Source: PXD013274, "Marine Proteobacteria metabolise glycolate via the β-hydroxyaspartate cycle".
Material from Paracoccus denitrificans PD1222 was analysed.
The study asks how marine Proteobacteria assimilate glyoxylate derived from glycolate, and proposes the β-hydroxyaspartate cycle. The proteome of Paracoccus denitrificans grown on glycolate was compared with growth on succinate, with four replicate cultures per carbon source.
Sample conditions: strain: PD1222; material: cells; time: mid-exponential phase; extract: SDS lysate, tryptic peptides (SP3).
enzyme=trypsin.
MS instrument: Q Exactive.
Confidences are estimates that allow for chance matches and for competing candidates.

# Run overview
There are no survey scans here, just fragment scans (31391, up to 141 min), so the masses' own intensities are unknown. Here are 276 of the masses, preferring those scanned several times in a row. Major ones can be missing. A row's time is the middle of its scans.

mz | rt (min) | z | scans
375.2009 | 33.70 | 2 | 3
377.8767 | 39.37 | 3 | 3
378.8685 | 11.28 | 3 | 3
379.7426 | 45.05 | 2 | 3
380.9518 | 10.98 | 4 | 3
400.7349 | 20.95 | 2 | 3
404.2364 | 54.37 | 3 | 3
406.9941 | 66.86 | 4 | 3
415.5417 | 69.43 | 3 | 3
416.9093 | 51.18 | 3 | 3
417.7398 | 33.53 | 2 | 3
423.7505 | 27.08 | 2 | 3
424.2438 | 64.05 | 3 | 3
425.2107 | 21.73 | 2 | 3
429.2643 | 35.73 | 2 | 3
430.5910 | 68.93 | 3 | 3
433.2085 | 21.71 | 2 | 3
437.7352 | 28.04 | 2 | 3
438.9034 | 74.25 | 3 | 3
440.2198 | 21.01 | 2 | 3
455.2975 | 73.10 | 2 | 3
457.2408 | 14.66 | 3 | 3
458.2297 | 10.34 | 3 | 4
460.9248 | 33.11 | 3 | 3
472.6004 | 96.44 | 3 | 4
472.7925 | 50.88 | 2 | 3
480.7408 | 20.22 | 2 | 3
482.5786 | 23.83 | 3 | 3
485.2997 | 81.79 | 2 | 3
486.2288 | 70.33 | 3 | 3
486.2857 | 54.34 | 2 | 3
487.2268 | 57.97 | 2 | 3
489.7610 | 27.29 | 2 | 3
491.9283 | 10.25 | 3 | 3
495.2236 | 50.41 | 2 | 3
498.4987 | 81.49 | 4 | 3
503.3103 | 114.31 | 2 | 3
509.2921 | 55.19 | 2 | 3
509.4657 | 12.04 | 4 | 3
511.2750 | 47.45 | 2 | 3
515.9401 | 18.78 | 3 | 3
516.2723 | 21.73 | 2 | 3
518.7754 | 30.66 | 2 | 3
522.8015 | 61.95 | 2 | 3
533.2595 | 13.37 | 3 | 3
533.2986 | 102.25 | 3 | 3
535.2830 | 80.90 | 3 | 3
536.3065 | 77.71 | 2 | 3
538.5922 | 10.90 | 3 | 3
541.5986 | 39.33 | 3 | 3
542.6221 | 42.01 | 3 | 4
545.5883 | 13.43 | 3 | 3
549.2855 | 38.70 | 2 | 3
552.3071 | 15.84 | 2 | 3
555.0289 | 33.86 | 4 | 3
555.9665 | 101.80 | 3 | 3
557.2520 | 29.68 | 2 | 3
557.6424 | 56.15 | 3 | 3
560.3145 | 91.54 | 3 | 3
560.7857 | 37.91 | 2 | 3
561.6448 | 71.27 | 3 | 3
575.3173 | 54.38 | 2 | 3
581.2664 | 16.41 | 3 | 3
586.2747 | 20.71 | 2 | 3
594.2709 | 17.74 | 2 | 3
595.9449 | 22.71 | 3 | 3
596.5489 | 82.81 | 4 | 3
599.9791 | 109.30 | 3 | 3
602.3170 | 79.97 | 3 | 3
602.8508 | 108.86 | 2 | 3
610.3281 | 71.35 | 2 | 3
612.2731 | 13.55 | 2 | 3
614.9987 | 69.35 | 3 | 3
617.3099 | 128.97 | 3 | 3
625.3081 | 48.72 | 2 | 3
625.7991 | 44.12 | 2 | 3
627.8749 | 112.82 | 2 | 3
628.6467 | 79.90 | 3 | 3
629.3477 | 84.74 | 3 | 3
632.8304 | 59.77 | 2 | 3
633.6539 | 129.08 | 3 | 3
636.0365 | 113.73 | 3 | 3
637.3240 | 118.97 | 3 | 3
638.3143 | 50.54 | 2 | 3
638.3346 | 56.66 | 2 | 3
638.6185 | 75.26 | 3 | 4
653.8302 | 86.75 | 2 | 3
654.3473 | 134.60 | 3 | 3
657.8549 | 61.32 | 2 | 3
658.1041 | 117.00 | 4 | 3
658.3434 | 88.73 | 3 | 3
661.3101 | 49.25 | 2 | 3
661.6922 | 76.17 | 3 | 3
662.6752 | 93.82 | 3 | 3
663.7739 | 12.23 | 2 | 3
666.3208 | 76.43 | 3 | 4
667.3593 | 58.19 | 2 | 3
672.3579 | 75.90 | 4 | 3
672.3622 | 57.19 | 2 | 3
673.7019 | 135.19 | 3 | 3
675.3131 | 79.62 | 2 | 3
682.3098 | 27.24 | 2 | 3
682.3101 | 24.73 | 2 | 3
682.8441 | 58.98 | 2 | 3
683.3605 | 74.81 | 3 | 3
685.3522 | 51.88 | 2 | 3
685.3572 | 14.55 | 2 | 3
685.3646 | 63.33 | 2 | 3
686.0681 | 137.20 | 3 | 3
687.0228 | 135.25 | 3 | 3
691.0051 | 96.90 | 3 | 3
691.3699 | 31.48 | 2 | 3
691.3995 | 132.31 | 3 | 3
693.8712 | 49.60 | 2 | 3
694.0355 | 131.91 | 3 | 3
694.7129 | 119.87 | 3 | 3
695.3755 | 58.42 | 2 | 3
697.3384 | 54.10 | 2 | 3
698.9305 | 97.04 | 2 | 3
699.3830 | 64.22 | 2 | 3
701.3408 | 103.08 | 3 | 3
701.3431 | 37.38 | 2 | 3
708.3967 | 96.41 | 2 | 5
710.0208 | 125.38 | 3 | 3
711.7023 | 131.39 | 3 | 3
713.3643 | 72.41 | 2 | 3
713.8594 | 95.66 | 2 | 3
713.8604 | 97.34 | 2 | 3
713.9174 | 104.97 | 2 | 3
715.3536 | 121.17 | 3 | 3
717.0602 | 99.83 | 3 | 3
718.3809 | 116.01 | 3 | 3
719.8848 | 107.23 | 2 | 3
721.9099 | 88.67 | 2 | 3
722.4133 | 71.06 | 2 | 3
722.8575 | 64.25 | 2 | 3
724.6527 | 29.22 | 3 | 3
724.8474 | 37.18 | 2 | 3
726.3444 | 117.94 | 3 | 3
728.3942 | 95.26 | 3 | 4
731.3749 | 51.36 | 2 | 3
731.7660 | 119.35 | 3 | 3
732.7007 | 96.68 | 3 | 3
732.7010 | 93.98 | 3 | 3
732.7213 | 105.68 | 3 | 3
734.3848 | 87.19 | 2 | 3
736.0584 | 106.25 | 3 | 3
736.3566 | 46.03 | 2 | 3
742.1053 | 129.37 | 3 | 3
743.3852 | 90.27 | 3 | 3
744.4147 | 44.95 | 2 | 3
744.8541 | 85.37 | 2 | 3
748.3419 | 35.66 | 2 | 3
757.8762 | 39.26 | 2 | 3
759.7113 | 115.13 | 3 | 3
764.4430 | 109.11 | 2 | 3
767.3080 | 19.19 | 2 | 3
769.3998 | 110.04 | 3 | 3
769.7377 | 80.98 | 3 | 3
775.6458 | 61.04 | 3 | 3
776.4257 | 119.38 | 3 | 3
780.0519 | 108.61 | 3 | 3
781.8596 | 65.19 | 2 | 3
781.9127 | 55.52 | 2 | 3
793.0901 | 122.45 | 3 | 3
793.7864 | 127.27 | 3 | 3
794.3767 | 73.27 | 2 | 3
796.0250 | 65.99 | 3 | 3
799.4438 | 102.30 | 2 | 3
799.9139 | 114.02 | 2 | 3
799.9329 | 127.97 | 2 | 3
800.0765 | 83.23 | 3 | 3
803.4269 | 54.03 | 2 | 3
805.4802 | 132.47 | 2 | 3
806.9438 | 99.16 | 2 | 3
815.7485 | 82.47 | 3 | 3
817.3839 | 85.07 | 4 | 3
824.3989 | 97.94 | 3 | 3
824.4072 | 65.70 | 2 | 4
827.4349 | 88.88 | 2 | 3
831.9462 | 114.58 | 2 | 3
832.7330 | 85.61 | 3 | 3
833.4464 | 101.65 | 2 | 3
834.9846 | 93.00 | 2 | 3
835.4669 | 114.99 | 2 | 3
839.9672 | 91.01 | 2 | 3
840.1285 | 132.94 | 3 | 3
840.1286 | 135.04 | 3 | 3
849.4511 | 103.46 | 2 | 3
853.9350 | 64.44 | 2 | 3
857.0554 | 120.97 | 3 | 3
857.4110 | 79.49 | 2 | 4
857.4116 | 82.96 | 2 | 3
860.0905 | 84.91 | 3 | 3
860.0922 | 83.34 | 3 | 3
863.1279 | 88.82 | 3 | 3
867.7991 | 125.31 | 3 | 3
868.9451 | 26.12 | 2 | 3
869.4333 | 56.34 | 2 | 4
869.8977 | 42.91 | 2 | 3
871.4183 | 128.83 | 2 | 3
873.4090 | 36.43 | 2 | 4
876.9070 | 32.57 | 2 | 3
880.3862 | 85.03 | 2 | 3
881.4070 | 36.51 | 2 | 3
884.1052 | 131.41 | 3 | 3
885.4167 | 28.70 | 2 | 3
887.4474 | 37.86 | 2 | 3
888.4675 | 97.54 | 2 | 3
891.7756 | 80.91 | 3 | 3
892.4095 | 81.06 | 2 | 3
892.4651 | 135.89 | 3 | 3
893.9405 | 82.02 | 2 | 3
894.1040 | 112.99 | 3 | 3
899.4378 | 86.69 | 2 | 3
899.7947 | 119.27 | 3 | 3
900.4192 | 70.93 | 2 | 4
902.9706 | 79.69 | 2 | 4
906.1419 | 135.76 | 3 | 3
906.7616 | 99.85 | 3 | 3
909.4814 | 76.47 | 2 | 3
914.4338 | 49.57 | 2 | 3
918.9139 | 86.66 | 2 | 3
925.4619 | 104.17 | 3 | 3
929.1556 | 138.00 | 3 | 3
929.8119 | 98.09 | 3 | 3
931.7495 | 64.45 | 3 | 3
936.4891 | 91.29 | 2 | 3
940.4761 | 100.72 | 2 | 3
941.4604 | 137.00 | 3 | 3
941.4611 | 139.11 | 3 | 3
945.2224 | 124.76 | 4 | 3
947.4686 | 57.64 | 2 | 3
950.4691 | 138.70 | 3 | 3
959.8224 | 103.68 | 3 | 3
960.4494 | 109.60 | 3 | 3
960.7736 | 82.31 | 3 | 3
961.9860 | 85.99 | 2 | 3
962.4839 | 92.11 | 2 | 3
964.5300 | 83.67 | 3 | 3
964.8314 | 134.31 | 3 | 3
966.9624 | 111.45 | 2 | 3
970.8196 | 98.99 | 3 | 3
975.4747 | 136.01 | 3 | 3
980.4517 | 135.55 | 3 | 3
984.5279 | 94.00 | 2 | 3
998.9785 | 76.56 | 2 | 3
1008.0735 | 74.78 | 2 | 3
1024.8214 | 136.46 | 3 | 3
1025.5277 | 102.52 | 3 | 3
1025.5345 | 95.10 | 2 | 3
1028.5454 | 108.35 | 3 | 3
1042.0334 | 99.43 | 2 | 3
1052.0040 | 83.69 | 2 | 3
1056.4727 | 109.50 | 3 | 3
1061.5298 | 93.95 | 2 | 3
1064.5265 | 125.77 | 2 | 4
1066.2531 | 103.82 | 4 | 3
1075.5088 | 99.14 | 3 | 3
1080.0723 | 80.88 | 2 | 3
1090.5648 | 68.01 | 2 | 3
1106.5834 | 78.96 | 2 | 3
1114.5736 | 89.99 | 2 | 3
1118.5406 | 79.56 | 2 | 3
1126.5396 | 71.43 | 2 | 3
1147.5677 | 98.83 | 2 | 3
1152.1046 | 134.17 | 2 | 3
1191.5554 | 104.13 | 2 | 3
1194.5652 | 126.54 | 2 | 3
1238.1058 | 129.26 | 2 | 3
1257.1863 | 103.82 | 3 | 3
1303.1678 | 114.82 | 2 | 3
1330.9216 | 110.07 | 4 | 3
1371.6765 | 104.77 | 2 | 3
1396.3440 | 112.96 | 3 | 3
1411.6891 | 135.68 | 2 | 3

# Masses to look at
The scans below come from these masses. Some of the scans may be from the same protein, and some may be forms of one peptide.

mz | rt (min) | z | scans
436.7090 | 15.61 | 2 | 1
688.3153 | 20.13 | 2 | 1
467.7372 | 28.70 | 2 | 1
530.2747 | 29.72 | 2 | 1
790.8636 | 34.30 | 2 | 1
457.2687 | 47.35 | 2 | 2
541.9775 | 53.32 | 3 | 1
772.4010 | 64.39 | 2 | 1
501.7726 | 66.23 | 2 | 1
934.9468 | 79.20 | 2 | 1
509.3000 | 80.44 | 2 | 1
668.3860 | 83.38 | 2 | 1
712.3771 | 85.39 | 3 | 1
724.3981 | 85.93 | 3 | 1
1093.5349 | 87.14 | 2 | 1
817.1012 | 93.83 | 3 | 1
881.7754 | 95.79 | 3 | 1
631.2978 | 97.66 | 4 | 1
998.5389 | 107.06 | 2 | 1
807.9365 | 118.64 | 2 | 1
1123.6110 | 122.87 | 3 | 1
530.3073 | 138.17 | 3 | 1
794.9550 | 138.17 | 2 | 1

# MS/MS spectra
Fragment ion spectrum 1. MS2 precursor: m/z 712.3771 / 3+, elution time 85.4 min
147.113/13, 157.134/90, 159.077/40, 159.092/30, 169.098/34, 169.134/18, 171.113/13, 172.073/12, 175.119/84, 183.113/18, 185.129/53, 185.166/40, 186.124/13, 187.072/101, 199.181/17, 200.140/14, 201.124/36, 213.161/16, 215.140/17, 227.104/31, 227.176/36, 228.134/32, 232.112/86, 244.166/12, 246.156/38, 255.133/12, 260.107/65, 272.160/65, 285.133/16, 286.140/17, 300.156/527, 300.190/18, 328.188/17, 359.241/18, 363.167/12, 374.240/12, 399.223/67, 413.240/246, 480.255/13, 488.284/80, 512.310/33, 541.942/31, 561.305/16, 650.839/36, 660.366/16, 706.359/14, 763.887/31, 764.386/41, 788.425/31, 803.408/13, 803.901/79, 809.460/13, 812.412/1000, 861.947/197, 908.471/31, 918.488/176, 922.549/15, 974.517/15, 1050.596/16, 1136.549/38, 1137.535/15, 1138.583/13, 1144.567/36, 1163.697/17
Assigned peaks: 175.119 y1 +R | 246.156 y2 +A | 359.241 y3 +I | 488.284 y4 +E | 1144.567 y10 | 650.839 y11²⁺ +R | 763.887 y13²⁺ +PE | 812.412 y14²⁺ +P | 861.947 y15²⁺ +V | 187.072 b2 +DA | 300.156 b3 +I | 413.240 b4 +L | 512.310 b5 +V | 706.359 y12-H2O²⁺ | 803.408 y14-H2O²⁺ | 803.901 y14-NH3²⁺ | 159.077 a2 | 272.160 a3 | 157.134 internal AI-CO | 185.129 internal AI | 185.166 internal LV-CO | 199.181 internal IL-CO | 213.161 internal LV | 227.104 internal PE | 227.176 internal IL | 480.255 internal PPER | 764.386 y13²⁺ M+1
Candidate: DAILVPPERPEIMADEIAR - 99%

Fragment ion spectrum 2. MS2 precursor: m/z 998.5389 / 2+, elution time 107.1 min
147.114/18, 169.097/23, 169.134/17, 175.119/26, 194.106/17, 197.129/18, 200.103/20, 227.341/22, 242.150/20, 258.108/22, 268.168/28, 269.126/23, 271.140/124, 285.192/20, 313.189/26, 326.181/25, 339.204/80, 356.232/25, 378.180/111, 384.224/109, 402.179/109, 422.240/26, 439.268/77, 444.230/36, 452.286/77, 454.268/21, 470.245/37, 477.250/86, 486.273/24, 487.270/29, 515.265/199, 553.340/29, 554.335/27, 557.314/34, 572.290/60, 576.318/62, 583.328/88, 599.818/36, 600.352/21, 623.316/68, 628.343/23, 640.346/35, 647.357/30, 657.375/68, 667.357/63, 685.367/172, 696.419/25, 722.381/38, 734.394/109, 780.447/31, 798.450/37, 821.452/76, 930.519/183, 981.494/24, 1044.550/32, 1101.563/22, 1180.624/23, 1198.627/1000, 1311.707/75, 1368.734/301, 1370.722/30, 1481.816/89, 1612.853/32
Assigned peaks: 147.114 y1 +K | 378.180 y3 +C(cam)A | 477.250 y4 +V | 576.318 y5 +V | 647.357 y6 +A | 734.394 y7 +S | 930.519 y9 +PV | 1044.550 y10 +N | 1101.563 y11 +G | 1198.627 y12 +P | 599.818 y12²⁺ | 1311.707 y13 +L | 1368.734 y14 +G | 1481.816 y15 +L | 1612.853 y16 +M | 242.150 b3 +IGA | 313.189 b4 +A | 384.224 b5 +A | 515.265 b6 +M | 628.343 b7 +L | 685.367 b8 +G | 798.450 b9 +L | 1180.624 y12-H2O | 667.357 b8-H2O | 780.447 b9-H2O | 285.192 a4 | 356.232 a5 | 487.270 a6 | 600.352 a7 | 657.375 a8 | 169.134 internal PV-CO | 197.129 internal PV | 200.103 internal GAA | 268.168 internal GLP | 269.126 internal PGN | 271.140 internal GAAA | 454.268 internal PVSAV
Candidate: IGAAAMLGLPGNPVSAVVC(cam)AK - 99%

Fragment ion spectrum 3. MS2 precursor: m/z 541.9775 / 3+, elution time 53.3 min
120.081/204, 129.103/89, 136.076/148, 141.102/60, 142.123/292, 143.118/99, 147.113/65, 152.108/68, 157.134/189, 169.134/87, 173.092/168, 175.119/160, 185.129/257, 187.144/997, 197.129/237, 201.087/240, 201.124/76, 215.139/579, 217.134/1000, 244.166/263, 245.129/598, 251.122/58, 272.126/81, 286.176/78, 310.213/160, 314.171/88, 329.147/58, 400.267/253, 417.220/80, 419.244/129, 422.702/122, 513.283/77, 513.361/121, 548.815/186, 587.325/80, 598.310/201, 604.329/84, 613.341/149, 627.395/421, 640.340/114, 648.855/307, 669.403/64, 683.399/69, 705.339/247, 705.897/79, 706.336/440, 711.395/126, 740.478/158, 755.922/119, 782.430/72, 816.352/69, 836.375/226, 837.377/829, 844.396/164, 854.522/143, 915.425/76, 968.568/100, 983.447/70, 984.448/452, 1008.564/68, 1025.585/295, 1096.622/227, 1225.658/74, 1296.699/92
Assigned peaks: 147.113 y1 +K | 244.166 y2 +P | 400.267 y3 +R | 627.395 y5 +NI | 740.478 y6 +L | 854.522 y7 +N | 968.568 y8 +N | 1025.585 y9 +G | 1096.622 y10 +A | 548.815 y10²⁺ | 1225.658 y11 +E | 613.341 y11²⁺ | 1296.699 y12 +A | 648.855 y12²⁺ | 755.922 y14²⁺ +TI | 215.139 b2 +IT | 129.103 y1-H2O | 1008.564 y9-NH3 | 604.329 y11-H2O²⁺ | 640.340 y12-NH3²⁺ | 197.129 b2-H2O | 310.213 b3-H2O | 187.144 a2 | 157.134 internal IA-CO | 173.092 internal AE-CO | 185.129 internal IA | 201.087 internal AE | 272.126 internal AEA | 286.176 internal TIA | 314.171 internal IAE | 329.147 internal AEAG
Candidate: ITIAEAGNNLNIRPK - 99%
Further peaks fit a co-eluting peptide: RPSAWIAPQDNWGK (3+, m/z 542.61): 598.310 b5 | 711.395 b6 | 782.430 b7 | 844.396 y7

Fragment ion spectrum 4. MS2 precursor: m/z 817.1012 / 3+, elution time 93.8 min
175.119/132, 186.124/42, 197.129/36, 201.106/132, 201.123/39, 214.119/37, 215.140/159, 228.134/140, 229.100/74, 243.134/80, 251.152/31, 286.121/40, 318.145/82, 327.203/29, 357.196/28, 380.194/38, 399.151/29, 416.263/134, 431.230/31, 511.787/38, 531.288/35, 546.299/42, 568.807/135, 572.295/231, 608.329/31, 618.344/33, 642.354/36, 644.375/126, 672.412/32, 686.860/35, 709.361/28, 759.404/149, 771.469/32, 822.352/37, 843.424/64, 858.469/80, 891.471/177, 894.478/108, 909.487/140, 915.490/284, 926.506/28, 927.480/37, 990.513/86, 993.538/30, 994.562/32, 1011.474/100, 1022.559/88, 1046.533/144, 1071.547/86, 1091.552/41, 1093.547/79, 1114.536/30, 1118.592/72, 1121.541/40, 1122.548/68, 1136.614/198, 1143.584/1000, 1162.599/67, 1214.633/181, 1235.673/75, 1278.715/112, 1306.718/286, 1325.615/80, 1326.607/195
Assigned peaks: 175.119 y1 +R | 416.263 y3 +QI | 531.288 y4 +D | 644.375 y5 +L | 759.404 y6 +D | 858.469 y7 +V | 915.490 y8 +G | 1046.533 y9 +M | 1143.584 y10 +P | 572.295 y10²⁺ | 1214.633 y11 +A | 243.134 b2 +EI | 909.487 b9 | 1022.559 b10 +I | 511.787 b10²⁺ | 1136.614 b11 +N | 568.807 b11²⁺ | 1235.673 b12 +V | 618.344 b12²⁺ | 1306.718 b13 +A | 891.471 b9-H2O | 1118.592 b11-H2O | 215.140 a2 | 1278.715 a13 | 186.124 internal NV-CO | 201.106 internal PM-CO | 214.119 internal NV | 228.134 internal IN | 229.100 internal PM | 286.121 internal PMG | 327.203 internal VIN
Candidate: EIGADRPAVINVAPMGVDLDQIR - 99%

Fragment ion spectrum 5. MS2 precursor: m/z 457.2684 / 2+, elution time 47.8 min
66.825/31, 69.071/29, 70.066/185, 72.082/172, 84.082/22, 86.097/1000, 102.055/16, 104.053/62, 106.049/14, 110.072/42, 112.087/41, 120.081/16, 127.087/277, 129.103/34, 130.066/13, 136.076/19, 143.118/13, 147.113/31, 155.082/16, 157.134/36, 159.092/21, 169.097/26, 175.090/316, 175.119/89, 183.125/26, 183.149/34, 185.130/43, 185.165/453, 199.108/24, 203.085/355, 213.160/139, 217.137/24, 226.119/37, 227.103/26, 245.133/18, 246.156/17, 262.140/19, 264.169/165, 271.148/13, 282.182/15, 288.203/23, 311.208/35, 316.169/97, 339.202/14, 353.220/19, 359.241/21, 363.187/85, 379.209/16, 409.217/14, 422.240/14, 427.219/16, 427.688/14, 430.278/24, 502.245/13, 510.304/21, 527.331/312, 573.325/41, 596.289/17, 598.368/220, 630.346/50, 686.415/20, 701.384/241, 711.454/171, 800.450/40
Assigned peaks: 175.119 y1 +R | 246.156 y2 +A | 359.241 y3 +L | 430.278 y4 +A | 527.331 y5 +P | 264.169 y5²⁺ | 598.368 y6 +A | 711.454 y7 +I | 203.085 b2 +AM | 316.169 b3 +I | 510.304 y5-NH3 | 175.090 a2 | 157.134 internal IA-CO | 169.097 internal AP | 185.130 internal IA | 217.137 internal MI-CO | 245.133 internal MI | 282.182 internal IAP | 353.220 internal IAPA | 70.066 Imm-P | 86.097 Imm-L/I | 104.053 Imm-M | 112.087 Imm-R-NH3
Candidate: AMIAPALAR - 99%

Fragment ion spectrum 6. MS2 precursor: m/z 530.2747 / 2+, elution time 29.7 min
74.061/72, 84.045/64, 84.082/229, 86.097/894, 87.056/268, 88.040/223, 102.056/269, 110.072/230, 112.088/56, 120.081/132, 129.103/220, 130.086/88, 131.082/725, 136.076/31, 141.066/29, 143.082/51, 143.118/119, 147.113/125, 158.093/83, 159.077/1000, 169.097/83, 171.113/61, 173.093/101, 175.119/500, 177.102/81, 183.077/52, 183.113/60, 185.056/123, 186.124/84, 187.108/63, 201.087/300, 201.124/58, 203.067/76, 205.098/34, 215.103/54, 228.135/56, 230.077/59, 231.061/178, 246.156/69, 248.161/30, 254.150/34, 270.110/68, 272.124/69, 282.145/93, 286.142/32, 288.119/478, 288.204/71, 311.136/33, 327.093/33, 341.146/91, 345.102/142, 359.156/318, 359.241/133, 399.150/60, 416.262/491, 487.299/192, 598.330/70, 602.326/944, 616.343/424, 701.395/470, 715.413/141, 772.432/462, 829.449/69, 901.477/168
Assigned peaks: 175.119 y1 +R | 246.156 y2 +A | 359.241 y3 +L | 416.262 y4 +G | 602.326 y6 +AD | 701.395 y7 +V | 772.432 y8 +A | 901.477 y9 +E | 159.077 b2 +SA | 288.119 b3 +E | 359.156 b4 +A | 158.093 y1-NH3 | 141.066 b2-H2O | 270.110 b3-H2O | 341.146 b4-H2O | 131.082 a2 | 143.118 internal AV-CO | 171.113 internal AV | 173.093 internal AE-CO | 183.077 internal AE-H2O | 201.087 internal AE | 272.124 internal AEA | 286.142 internal VAD | 84.045 Imm-E-H2O | 86.097 Imm-L/I | 88.040 Imm-D | 102.056 Imm-E | 112.088 Imm-R-NH3
Candidate: SAEAVADGLAR - 98%

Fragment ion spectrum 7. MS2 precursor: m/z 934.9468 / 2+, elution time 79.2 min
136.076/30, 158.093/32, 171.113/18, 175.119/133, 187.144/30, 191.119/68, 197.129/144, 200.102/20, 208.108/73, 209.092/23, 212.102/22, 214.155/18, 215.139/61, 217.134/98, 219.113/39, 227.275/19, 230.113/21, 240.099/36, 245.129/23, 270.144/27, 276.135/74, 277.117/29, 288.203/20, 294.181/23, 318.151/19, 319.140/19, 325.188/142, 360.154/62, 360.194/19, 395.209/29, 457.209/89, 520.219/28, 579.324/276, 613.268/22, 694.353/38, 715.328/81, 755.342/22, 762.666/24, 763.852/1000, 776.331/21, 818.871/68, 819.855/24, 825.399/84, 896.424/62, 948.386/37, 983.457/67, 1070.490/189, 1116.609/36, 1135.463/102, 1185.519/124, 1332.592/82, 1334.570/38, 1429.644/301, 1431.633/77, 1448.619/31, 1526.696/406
Assigned peaks: 175.119 y1 +R | 288.203 y2 +L | 579.324 y5 +GYA | 694.353 y6 +D | 825.399 y7 +M | 896.424 y8 +A | 983.457 y9 +S | 1070.490 y10 +S | 1185.519 y11 +D | 1332.592 y12 +F | 1429.644 y13 +P | 715.328 y13²⁺ | 1526.696 y14 +P | 763.852 y14²⁺ | 215.139 b2 +LT | 158.093 y1-NH3 | 755.342 y14-NH3²⁺ | 818.871 y15-H2O²⁺ | 197.129 b2-H2O | 325.188 b3-H2O | 187.144 a2 | 212.102 internal TQ-H2O | 217.134 internal PF-CO | 230.113 internal TQ | 245.129 internal PF | 360.154 internal PFD | 457.209 internal PPFD | 136.076 Imm-Y
Candidate: LTQPPFDSSAMDGYALR - 99%
Further peaks fit a co-eluting peptide: AFGFNAQTEEYGDM(ox)FK (2+, m/z 935.90): 219.113 b2 | 276.135 b3 | 294.181 y2 | 613.268 y5 | 776.331 y6 | 1135.463 y9

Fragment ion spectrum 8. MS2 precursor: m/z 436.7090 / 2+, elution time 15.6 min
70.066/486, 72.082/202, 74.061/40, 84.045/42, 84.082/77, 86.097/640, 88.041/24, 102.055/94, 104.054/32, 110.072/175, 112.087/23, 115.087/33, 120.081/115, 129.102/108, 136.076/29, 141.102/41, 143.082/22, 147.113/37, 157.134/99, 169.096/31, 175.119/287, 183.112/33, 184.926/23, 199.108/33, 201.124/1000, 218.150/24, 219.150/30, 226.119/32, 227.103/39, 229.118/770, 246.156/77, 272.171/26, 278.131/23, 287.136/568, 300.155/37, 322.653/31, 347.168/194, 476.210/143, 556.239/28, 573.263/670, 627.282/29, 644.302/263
Assigned peaks: 175.119 y1 +R | 347.168 y3 +GD | 476.210 y4 +E | 573.263 y5 +P | 287.136 y5²⁺ | 644.302 y6 +A | 322.653 y6²⁺ | 229.118 b2 +DL | 300.155 b3 +A | 556.239 y5-NH3 | 278.131 y5-H2O²⁺ | 88.041 a1 | 201.124 a2 | 141.102 internal AP-CO | 169.096 internal AP | 199.108 internal PE-CO | 227.103 internal PE | 70.066 Imm-P | 84.045 Imm-E-H2O | 86.097 Imm-L/I | 102.055 Imm-E | 112.087 Imm-R-NH3
Candidate: DLAPEGDR - 80%; else something unlisted - 20%

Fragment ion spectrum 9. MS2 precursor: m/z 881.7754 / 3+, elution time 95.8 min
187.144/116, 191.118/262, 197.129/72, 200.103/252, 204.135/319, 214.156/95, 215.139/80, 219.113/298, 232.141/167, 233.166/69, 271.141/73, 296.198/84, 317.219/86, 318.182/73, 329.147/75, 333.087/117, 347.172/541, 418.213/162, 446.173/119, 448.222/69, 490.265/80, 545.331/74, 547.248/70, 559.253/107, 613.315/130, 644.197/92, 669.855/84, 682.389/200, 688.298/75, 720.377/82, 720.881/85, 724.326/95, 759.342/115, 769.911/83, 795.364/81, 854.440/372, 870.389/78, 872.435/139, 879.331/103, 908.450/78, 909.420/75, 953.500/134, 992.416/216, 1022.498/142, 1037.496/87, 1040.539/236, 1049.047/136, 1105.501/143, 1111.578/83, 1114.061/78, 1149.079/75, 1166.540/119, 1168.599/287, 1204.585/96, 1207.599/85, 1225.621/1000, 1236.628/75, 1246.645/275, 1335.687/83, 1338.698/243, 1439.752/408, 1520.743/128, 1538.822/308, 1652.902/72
Assigned peaks: 204.135 y2 +GK | 317.219 y3 +I | 545.331 y5 +DL | 682.389 y6 +H | 854.440 y8 +GD | 953.500 y9 +V | 1040.539 y10 +S | 1111.578 y11 +A | 1168.599 y12 +G | 1225.621 y13 +G | 613.315 y13²⁺ | 1338.698 y14 +I | 669.855 y14²⁺ | 1439.752 y15 +T | 720.377 y15²⁺ | 1538.822 y16 +V | 769.911 y16²⁺ | 1049.047 y21²⁺ | 1149.079 y23²⁺ +AE | 219.113 b2 +FA | 347.172 b3 +Q | 418.213 b4 +A | 547.248 b5 +E | 879.331 b8 +GC(cam)D | 992.416 b9 +L | 1105.501 b10 +I | 1207.599 y13-H2O | 191.118 a2 | 187.144 internal TI-CO | 197.129 internal TI-H2O | 200.103 internal AQ | 215.139 internal TI | 271.141 internal AQA | 329.147 internal QAE | 333.087 internal GC(cam)D | 446.173 internal GC(cam)DL | 720.881 y15²⁺ M+1
Candidate: FAQAEGC(cam)DLIVTIGGASVGDHDLIGK - 99%
Further peaks fit a co-eluting peptide: QIGPSLEELAAEYEGR (2+, m/z 881.44): 232.141 y2 | 724.326 y6 | 795.364 y7 | 908.450 y8 | 1037.496 y9 | 1166.540 y10

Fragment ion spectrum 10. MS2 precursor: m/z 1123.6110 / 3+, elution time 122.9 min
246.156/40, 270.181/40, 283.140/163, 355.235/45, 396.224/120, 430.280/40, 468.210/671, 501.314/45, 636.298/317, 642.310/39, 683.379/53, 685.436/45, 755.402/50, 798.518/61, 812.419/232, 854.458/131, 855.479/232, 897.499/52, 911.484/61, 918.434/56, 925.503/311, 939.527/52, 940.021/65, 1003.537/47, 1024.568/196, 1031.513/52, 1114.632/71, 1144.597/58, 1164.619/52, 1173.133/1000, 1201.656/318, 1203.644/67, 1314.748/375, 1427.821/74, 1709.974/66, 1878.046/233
Assigned peaks: 246.156 y2 +AR | 430.280 y4 +AL | 501.314 y5 +A | 685.436 y7 +AI | 798.518 y8 +I | 1114.632 y11 +SND | 1201.656 y12 +S | 1314.748 y13 +I | 1427.821 y14 +I | 1709.974 y17 +PGQ | 855.479 y17²⁺ | 1878.046 y19 +PA | 939.527 y19²⁺ | 1173.133 y24²⁺ | 270.181 b3 +VAV | 683.379 b8 | 812.419 b9 +E | 925.503 b10 +L | 1024.568 b11 +V | 1164.619 y24-NH3²⁺ | 283.140 internal PGQ | 355.235 internal QII | 396.224 internal PGQI | 468.210 internal PPGTD | 940.021 y19²⁺ M+1
Candidate: VAVLAGGDELVPPGTDPAPGQIISSNDIAIAALAR - 90%

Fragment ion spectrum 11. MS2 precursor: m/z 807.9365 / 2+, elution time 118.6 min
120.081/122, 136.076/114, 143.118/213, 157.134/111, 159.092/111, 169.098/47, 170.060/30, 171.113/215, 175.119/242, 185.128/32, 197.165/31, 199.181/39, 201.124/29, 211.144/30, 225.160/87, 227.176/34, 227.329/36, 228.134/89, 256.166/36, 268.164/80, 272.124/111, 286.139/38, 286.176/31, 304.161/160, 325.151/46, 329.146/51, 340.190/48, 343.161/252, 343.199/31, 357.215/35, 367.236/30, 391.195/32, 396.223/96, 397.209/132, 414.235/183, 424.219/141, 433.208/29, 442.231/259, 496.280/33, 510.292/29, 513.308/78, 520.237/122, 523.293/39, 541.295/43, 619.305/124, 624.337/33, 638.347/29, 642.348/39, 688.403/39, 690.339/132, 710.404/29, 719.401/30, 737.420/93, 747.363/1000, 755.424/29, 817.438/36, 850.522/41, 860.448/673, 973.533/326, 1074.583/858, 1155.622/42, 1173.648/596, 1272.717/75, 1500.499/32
Assigned peaks: 175.119 y1 +R | 304.161 y2 +E | 433.208 y3 +E | 520.237 y4 +S | 619.305 y5 +V | 690.339 y6 +A | 747.363 y7 +G | 860.448 y8 +L | 973.533 y9 +L | 1074.583 y10 +T | 1173.648 y11 +V | 1272.717 y12 +V | 171.113 b2 +GL | 228.134 b3 +G | 343.161 b4 +D | 442.231 b5 +V | 541.295 b6 +V | 642.348 b7 +T | 755.424 b8 +L | 325.151 b4-H2O | 424.219 b5-H2O | 523.293 b6-H2O | 624.337 b7-H2O | 737.420 b8-H2O | 143.118 a2 | 414.235 a5 | 199.181 internal LL-CO | 201.124 internal VT | 227.176 internal LL | 272.124 internal GDV | 286.139 internal LGD
Candidate: GLGDVVTLLGAVSEER - 99%

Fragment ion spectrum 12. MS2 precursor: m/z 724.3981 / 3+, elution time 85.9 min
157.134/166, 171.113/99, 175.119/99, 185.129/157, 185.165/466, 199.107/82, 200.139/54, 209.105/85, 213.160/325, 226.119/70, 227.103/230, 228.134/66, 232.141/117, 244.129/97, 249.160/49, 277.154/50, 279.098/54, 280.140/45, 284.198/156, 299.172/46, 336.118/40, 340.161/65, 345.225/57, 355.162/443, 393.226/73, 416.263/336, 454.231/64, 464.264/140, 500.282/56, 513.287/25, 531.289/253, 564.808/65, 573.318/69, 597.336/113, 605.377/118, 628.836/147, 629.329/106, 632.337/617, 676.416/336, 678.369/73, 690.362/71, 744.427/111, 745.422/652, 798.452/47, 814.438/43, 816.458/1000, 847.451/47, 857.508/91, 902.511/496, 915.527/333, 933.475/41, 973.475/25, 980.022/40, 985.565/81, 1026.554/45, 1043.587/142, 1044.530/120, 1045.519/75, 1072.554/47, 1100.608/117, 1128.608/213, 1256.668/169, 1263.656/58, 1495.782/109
Assigned peaks: 175.119 y1 +R | 232.141 y2 +G | 345.225 y3 +L | 416.263 y4 +A | 531.289 y5 +D | 632.337 y6 +T | 745.422 y7 +L | 816.458 y8 +A | 915.527 y9 +V | 1043.587 y10 +Q | 1495.782 y14 | 980.022 y19²⁺ | 213.160 b2 +VL | 284.198 b3 +A | 605.377 b6 +LAH | 676.416 b7 +A | 902.511 b9 +PE | 500.282 b10²⁺ +P | 1128.608 b11 +E | 564.808 b11²⁺ | 1256.668 b12 +Q | 628.836 b12²⁺ | 678.369 b13²⁺ +V | 798.452 y8-H2O | 1026.554 y10-NH3 | 185.165 a2 | 1100.608 a11 | 171.113 internal VA | 199.107 internal PE-CO | 200.139 internal QV-CO | 209.105 internal AH | 227.103 internal PE | 228.134 internal QV | 280.140 internal AHA | 299.172 internal QVA | 355.162 internal PEQ | 393.226 internal ALAH | 454.231 internal PEQV
Candidate: VLALAHAPEPEQVALTDALGR - 99%
Further peaks fit a co-eluting peptide: ALYDGAIDLNAALK (2+, m/z 724.39): 185.129 b2 | 744.427 y7 | 857.508 y8 | 985.565 y10 | 1263.656 y12

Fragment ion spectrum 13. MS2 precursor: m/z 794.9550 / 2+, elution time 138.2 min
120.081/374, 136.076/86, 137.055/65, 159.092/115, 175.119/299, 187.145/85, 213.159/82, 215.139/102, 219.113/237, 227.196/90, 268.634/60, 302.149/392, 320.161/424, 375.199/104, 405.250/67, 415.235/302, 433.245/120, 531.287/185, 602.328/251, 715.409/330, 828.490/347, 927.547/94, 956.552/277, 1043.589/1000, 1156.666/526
Assigned peaks: 175.119 y1 +R | 375.199 y3 +AE | 531.287 y5 +GV | 602.328 y6 +A | 715.409 y7 +L | 828.490 y8 +L | 956.552 y9 +Q | 1043.589 y10 +S | 1156.666 y11 +I | 219.113 b2 +FA | 320.161 b3 +T | 433.245 b4 +I | 302.149 b3-H2O | 415.235 b4-H2O | 405.250 a4 | 187.145 internal TI-CO | 215.139 internal TI | 120.081 Imm-F
Candidate: FATIISQLLAGVAER - 99%

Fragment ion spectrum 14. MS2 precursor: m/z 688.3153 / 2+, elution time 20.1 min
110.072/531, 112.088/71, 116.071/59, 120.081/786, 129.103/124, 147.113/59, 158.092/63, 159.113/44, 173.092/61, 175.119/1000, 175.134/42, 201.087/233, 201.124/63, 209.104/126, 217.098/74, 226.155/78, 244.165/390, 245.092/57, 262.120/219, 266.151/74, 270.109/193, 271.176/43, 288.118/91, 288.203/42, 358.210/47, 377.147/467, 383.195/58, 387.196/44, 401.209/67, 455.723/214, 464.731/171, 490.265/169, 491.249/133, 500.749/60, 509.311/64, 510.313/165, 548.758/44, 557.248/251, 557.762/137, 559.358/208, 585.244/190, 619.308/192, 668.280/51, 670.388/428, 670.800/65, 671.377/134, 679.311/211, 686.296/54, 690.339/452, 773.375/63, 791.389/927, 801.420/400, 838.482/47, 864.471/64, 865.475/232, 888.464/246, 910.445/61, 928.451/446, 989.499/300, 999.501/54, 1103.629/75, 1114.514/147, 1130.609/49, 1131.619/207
Assigned peaks: 175.119 y1 +R | 490.265 y4 +SLD | 619.308 y5 +E | 690.339 y6 +A | 791.389 y7 +T | 928.451 y8 +H | 464.731 y8²⁺ | 999.501 y9 +A | 1114.514 y10 +D | 557.762 y10²⁺ | 262.120 b2 +FN | 377.147 b3 +D | 585.244 b5 +AH | 686.296 b6 +T | 158.092 y1-NH3 | 773.375 y7-H2O | 387.196 y7-H2O²⁺ | 910.445 y8-H2O | 455.723 y8-H2O²⁺ | 491.249 y9-H2O²⁺ | 548.758 y10-H2O²⁺ | 245.092 b2-NH3 | 668.280 b6-H2O | 557.248 a5 | 679.311 precursor-H2O²⁺ | 173.092 internal TA | 201.087 internal AE | 201.124 internal SL | 209.104 internal AH | 270.109 internal AES-H2O | 288.118 internal AES | 110.072 Imm-H | 112.088 Imm-R-NH3 | 120.081 Imm-F
Candidate: FNDAHTAESLDR - 99%

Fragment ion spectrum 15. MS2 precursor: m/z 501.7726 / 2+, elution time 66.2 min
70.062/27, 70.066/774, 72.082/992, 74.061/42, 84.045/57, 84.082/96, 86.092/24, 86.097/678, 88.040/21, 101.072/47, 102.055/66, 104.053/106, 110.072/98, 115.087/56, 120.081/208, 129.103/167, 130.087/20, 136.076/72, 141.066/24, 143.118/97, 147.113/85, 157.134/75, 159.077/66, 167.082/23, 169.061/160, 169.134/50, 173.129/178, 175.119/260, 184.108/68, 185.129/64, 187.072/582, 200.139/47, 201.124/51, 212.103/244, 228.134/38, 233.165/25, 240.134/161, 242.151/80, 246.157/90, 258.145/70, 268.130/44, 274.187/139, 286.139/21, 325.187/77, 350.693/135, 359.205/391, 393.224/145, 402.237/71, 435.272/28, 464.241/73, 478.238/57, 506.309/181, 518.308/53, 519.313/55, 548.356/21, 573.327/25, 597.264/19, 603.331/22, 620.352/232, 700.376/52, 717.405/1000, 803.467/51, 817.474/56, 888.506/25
Assigned peaks: 175.119 y1 +R | 246.157 y2 +A | 393.224 y3 +F | 506.309 y4 +L | 620.352 y5 +N | 717.405 y6 +P | 359.205 y6²⁺ | 187.072 b2 +EG | 286.139 b3 +V | 603.331 y5-NH3 | 700.376 y6-NH3 | 350.693 y6-NH3²⁺ | 169.061 b2-H2O | 268.130 b3-H2O | 102.055 a1 | 159.077 a2 | 258.145 a3 | 184.108 internal PN-CO | 200.139 internal NL-CO | 212.103 internal PN | 228.134 internal NL | 325.187 internal PNL | 70.066 Imm-P | 72.082 Imm-V | 84.045 Imm-E-H2O | 86.097 Imm-L/I | 120.081 Imm-F
Candidate: EGVPNLFAR - 99%

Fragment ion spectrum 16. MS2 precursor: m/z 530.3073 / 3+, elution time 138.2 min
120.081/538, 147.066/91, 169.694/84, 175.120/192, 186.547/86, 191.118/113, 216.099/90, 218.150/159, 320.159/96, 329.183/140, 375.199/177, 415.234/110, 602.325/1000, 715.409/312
Same neutral mass as scan 13, in a different charge state and at about the same time. Recurring here: that scan's b3, y1, y3, y6 and y7.
Assigned peaks: 175.120 y1 +R | 375.199 y3 +AE | 602.325 y6 +AGV | 715.409 y7 +L | 320.159 b3 +FAT | 415.234 b4-H2O | 191.118 a2 | 216.099 internal SQ | 329.183 internal ISQ | 120.081 Imm-F
Candidate: FATIISQLLAGVAER - 90%

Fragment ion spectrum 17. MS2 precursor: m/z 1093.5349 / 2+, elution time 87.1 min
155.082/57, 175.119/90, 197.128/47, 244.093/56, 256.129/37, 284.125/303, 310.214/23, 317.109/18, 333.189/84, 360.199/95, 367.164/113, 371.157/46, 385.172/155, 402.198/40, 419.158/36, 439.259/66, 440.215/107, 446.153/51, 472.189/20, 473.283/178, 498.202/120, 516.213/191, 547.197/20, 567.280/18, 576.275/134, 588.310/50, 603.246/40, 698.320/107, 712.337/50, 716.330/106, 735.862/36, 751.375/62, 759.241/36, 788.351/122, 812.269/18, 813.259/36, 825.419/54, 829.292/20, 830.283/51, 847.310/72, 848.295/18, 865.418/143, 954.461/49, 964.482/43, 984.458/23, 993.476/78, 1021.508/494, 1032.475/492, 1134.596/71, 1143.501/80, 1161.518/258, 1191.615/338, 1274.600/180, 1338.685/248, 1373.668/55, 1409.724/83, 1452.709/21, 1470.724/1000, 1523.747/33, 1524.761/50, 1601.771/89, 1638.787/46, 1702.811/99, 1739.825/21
Assigned peaks: 175.119 y1 +R | 333.189 y3 +SA | 576.275 y5 +QD | 788.351 y7 +PD | 1032.475 y9 +PF | 1161.518 y10 +E | 1274.600 y11 +I | 1373.668 y12 +V | 1470.724 y13 +P | 735.862 y13²⁺ | 1601.771 y14 +M | 1702.811 y15 +T | 993.476 y18²⁺ +PGE | 716.330 b7 | 1143.501 y10-H2O | 1452.709 y13-H2O | 984.458 y18-H2O²⁺ | 567.280 b6-H2O | 698.320 b7-H2O | 155.082 internal PG | 197.128 internal PV | 244.093 internal DQ | 284.125 internal PGE | 310.214 internal PVI | 371.157 internal SPGE | 385.172 internal PGET | 419.158 internal GETM | 446.153 internal DQDS | 516.213 internal PGETM
Candidate: LSPGETMPVIEPFPDQDSAR - 90%

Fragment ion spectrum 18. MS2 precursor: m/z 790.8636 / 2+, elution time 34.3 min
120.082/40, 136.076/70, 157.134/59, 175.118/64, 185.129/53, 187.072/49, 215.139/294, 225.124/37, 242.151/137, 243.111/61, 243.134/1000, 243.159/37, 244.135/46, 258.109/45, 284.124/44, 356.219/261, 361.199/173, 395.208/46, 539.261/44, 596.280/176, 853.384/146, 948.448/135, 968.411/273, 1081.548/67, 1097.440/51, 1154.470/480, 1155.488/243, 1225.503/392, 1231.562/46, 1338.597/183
Assigned peaks: 175.118 y1 +R | 395.208 y3 +GY | 539.261 y5 +GS | 596.280 y6 +G | 853.384 y8 +EQ | 968.411 y9 +D | 1097.440 y10 +E | 1154.470 y11 +G | 1225.503 y12 +A | 1338.597 y13 +I | 243.134 b2 +LE | 356.219 b3 +I | 225.124 b2-H2O | 215.139 a2 | 157.134 internal IA-CO | 185.129 internal IA | 187.072 internal GE | 242.151 internal IAG | 243.111 internal QGG | 258.109 internal EQ | 136.076 Imm-Y | 244.135 b2 M+1
Candidate: LEIAGEDEQGGSGYR - 99%

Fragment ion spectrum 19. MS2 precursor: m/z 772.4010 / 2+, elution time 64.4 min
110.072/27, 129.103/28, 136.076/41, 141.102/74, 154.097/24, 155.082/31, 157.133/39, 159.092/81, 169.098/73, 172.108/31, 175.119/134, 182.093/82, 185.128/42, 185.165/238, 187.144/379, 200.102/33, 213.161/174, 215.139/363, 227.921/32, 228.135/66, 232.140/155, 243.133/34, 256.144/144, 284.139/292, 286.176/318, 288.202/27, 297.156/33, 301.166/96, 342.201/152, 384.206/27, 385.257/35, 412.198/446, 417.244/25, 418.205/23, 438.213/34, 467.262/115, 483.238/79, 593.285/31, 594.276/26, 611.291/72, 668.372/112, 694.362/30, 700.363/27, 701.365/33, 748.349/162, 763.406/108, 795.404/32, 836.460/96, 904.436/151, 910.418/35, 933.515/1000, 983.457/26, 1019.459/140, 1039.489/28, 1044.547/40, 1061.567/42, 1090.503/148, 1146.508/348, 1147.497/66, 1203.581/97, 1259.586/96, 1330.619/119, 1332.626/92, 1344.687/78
Assigned peaks: 175.119 y1 +R | 288.202 y2 +L | 385.257 y3 +P | 668.372 y6 +PGE | 836.460 y8 +PA | 933.515 y9 +P | 467.262 y9²⁺ | 1061.567 y10 +Q | 1344.687 y12 +PW | 200.102 b2 +QA | 297.156 b3 +P | 483.238 b4 +W | 611.291 b5 +Q | 1044.547 y10-NH3 | 182.093 b2-H2O | 593.285 b5-H2O | 594.276 b5-NH3 | 172.108 a2 | 763.406 precursor-H2O²⁺ | 412.198 internal PWQ | 159.092 Imm-W
Candidate: QAPWQPPAPGEPLR - 99%
Further peaks fit a co-eluting peptide: IVELADGVSEDELR (2+, m/z 772.90): 213.161 b2 | 342.201 b3 | 417.244 y3 | 748.349 y6 | 904.436 y8 | 1019.459 y9 | 1090.503 y10 | 1203.581 y11 | 1332.626 y12

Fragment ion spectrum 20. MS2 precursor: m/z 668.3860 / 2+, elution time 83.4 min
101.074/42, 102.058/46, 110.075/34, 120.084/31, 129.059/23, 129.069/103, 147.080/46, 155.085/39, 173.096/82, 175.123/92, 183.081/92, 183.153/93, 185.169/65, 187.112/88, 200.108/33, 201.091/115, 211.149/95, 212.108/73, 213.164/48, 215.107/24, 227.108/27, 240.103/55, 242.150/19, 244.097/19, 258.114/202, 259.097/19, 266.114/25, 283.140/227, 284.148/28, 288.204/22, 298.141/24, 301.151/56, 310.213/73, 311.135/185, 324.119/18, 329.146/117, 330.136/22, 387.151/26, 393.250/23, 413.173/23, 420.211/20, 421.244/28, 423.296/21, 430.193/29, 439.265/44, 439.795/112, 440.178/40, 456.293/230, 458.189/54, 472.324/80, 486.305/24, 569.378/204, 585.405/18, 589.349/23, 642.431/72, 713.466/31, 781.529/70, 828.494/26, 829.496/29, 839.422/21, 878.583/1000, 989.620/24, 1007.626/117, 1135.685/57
Assigned peaks: 456.293 y4 | 569.378 y5 +L | 781.529 y7 +LV | 878.583 y8 +P | 439.795 y8²⁺ | 1007.626 y9 +E | 1135.685 y11 +GA | 329.146 b4 | 458.189 b5 +E | 439.265 y4-NH3 | 989.620 y9-H2O | 311.135 b4-H2O | 440.178 b5-H2O | 301.151 a4 | 430.193 a5 | 298.141 internal AEP | 310.213 internal PLV | 423.296 internal PLVL
Candidate: EAGAEPLVLPLAR - 99%

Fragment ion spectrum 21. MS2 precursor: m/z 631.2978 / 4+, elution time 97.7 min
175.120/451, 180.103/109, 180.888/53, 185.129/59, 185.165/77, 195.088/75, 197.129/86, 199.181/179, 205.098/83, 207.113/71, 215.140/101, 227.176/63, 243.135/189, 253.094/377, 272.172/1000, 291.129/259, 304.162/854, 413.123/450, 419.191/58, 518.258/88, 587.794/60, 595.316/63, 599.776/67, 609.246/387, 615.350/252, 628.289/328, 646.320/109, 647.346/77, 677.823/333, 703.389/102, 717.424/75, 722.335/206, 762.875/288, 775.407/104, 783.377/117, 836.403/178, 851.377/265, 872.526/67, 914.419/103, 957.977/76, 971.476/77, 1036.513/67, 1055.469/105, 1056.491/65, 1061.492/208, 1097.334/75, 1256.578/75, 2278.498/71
Assigned peaks: 175.120 y1 +R | 304.162 y2 +E | 419.191 y3 +D | 518.258 y4 +V | 646.320 y5 +Q | 783.377 y6 +H | 914.419 y7 +M | 1061.492 y8 +F | 599.776 y9²⁺ +H | 628.289 y10²⁺ +G | 677.823 y11²⁺ +V | 762.875 y13²⁺ +GL | 836.403 y14²⁺ +F | 253.094 b2 +DH | 413.123 b3 +C(cam) | 609.246 b5 +PV | 722.335 b6 +L | 851.377 b7 +E | 1055.469 b9 +FG | 195.088 internal GH | 197.129 internal PV | 205.098 internal FG | 215.140 internal LE-CO | 243.135 internal LE
Candidate: DHC(cam)PVLEFGLVGHFMHQVDER - 99%

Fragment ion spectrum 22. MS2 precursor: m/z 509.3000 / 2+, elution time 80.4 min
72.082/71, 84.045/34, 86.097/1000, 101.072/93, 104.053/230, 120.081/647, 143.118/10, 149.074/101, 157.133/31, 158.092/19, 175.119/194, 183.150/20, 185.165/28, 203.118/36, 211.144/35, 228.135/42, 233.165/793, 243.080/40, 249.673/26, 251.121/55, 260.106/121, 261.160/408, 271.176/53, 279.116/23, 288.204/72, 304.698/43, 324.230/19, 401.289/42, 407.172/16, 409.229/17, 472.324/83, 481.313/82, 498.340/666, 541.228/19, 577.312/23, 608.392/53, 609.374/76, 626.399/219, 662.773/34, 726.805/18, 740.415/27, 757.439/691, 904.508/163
Assigned peaks: 175.119 y1 +R | 288.204 y2 +I | 401.289 y3 +L | 498.340 y4 +P | 249.673 y4²⁺ | 626.399 y5 +Q | 757.439 y6 +M | 904.508 y7 +F | 261.160 b2 +LF | 158.092 y1-NH3 | 271.176 y2-NH3 | 481.313 y4-NH3 | 609.374 y5-NH3 | 740.415 y6-NH3 | 233.165 a2 | 183.150 internal PL-CO | 211.144 internal PL | 251.121 internal FM-CO | 260.106 internal MQ | 279.116 internal FM | 324.230 internal PLI | 407.172 internal FMQ | 84.045 Imm-Q-NH3 | 86.097 Imm-L/I | 101.072 Imm-Q | 104.053 Imm-M | 120.081 Imm-F
Candidate: LFMQPLIR - 99%

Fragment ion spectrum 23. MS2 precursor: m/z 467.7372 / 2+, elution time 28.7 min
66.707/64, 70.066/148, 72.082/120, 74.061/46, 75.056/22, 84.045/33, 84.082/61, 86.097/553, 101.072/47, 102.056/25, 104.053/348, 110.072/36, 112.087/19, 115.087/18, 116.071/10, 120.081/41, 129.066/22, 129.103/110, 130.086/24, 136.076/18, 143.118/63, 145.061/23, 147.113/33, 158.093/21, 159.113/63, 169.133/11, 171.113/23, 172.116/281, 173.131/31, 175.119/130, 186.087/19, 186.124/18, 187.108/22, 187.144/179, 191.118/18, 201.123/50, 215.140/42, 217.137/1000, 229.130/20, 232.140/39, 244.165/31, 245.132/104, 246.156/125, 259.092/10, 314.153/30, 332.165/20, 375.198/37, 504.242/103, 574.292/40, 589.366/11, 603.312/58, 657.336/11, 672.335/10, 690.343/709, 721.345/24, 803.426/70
Assigned peaks: 175.119 y1 +R | 246.156 y2 +A | 375.198 y3 +E | 504.242 y4 +E | 603.312 y5 +V | 690.343 y6 +S | 803.426 y7 +I | 245.132 b2 +MI | 332.165 b3 +S | 158.093 y1-NH3 | 229.130 y2-NH3 | 672.335 y6-H2O | 314.153 b3-H2O | 217.137 a2 | 159.113 internal SV-CO | 173.131 internal IS-CO | 187.108 internal SV | 201.123 internal IS | 259.092 internal EE | 72.082 Imm-V | 84.045 Imm-E-H2O | 86.097 Imm-L/I | 102.056 Imm-E | 104.053 Imm-M | 112.087 Imm-R-NH3
Candidate: MISVEEAR - 99%

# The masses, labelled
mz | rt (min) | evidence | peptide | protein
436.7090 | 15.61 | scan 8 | DLAPEGDR (uncertain) | Molybdopterin molybdenumtransferase (A1B3Y9), if the peptide is right
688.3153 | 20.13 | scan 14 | FNDAHTAESLDR | dapE
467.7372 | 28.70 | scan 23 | MISVEEAR | Molybdopterin molybdenumtransferase (A1B3Y9)
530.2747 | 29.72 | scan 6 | SAEAVADGLAR | Glycosyl transferase, group 1 (A1B440)
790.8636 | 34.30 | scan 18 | LEIAGEDEQGGSGYR | Glycosyl transferase, group 1 (A1B440)
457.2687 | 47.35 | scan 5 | AMIAPALAR | Molybdopterin molybdenumtransferase (A1B3Y9)
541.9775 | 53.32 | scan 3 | ITIAEAGNNLNIRPK | Molybdopterin molybdenumtransferase (A1B3Y9)
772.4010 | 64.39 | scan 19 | QAPWQPPAPGEPLR | Glycosyl transferase, group 1 (A1B440)
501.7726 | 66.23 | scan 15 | EGVPNLFAR | dapE
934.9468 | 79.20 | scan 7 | LTQPPFDSSAMDGYALR | Molybdopterin molybdenumtransferase (A1B3Y9)
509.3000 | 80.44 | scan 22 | LFMQPLIR | Molybdopterin molybdenumtransferase (A1B3Y9)
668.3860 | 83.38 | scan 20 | EAGAEPLVLPLAR | Molybdopterin molybdenumtransferase (A1B3Y9)
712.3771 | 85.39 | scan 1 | DAILVPPERPEIMADEIAR | Glycosyl transferase, group 1 (A1B440)
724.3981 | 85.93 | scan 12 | VLALAHAPEPEQVALTDALGR | Molybdopterin molybdenumtransferase (A1B3Y9)
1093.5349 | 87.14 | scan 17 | LSPGETMPVIEPFPDQDSAR | Molybdopterin molybdenumtransferase (A1B3Y9)
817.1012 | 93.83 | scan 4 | EIGADRPAVINVAPMGVDLDQIR | Glycosyl transferase, group 1 (A1B440)
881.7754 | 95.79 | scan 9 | FAQAEGC(cam)DLIVTIGGASVGDHDLIGK | Molybdopterin molybdenumtransferase (A1B3Y9)
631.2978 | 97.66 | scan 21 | DHC(cam)PVLEFGLVGHFMHQVDER | dapE
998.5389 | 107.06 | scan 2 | IGAAAMLGLPGNPVSAVVC(cam)AK | Molybdopterin molybdenumtransferase (A1B3Y9)
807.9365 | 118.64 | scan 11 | GLGDVVTLLGAVSEER | Glycosyl transferase, group 1 (A1B440)
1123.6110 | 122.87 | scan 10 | VAVLAGGDELVPPGTDPAPGQIISSNDIAIAALAR | Molybdopterin molybdenumtransferase (A1B3Y9)
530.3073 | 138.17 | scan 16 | FATIISQLLAGVAER | Glycosyl transferase, group 1 (A1B440)
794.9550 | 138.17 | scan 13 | FATIISQLLAGVAER | Glycosyl transferase, group 1 (A1B440)

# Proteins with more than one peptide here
- Scans 1, 4, 6, 11, 13, 16, 18 and 19: 7 peptides of Glycosyl transferase, group 1 (Pden_2192, A1B440). These scans cover residues 194-231, 233-246, 278-292, 303-318, 369-387 and 415-425 of its 437 residues.
- Scans 2, 3, 5, 7, 9, 10, 12, 17, 20, 22 and 23: 11 peptides of Molybdopterin molybdenumtransferase (Pden_2141, A1B3Y9). These scans cover residues 1-8, 11-57, 115-129, 169-216, 226-251, 278-306 and 340-359 of its 390 residues. Scan 8 may belong here too.
- Scans 14, 15 and 21: 3 peptides of Succinyl-diaminopimelate desuccinylase (dapE, A1B5Y2). These scans cover residues 48-56, 262-273 and 340-360 of its 382 residues.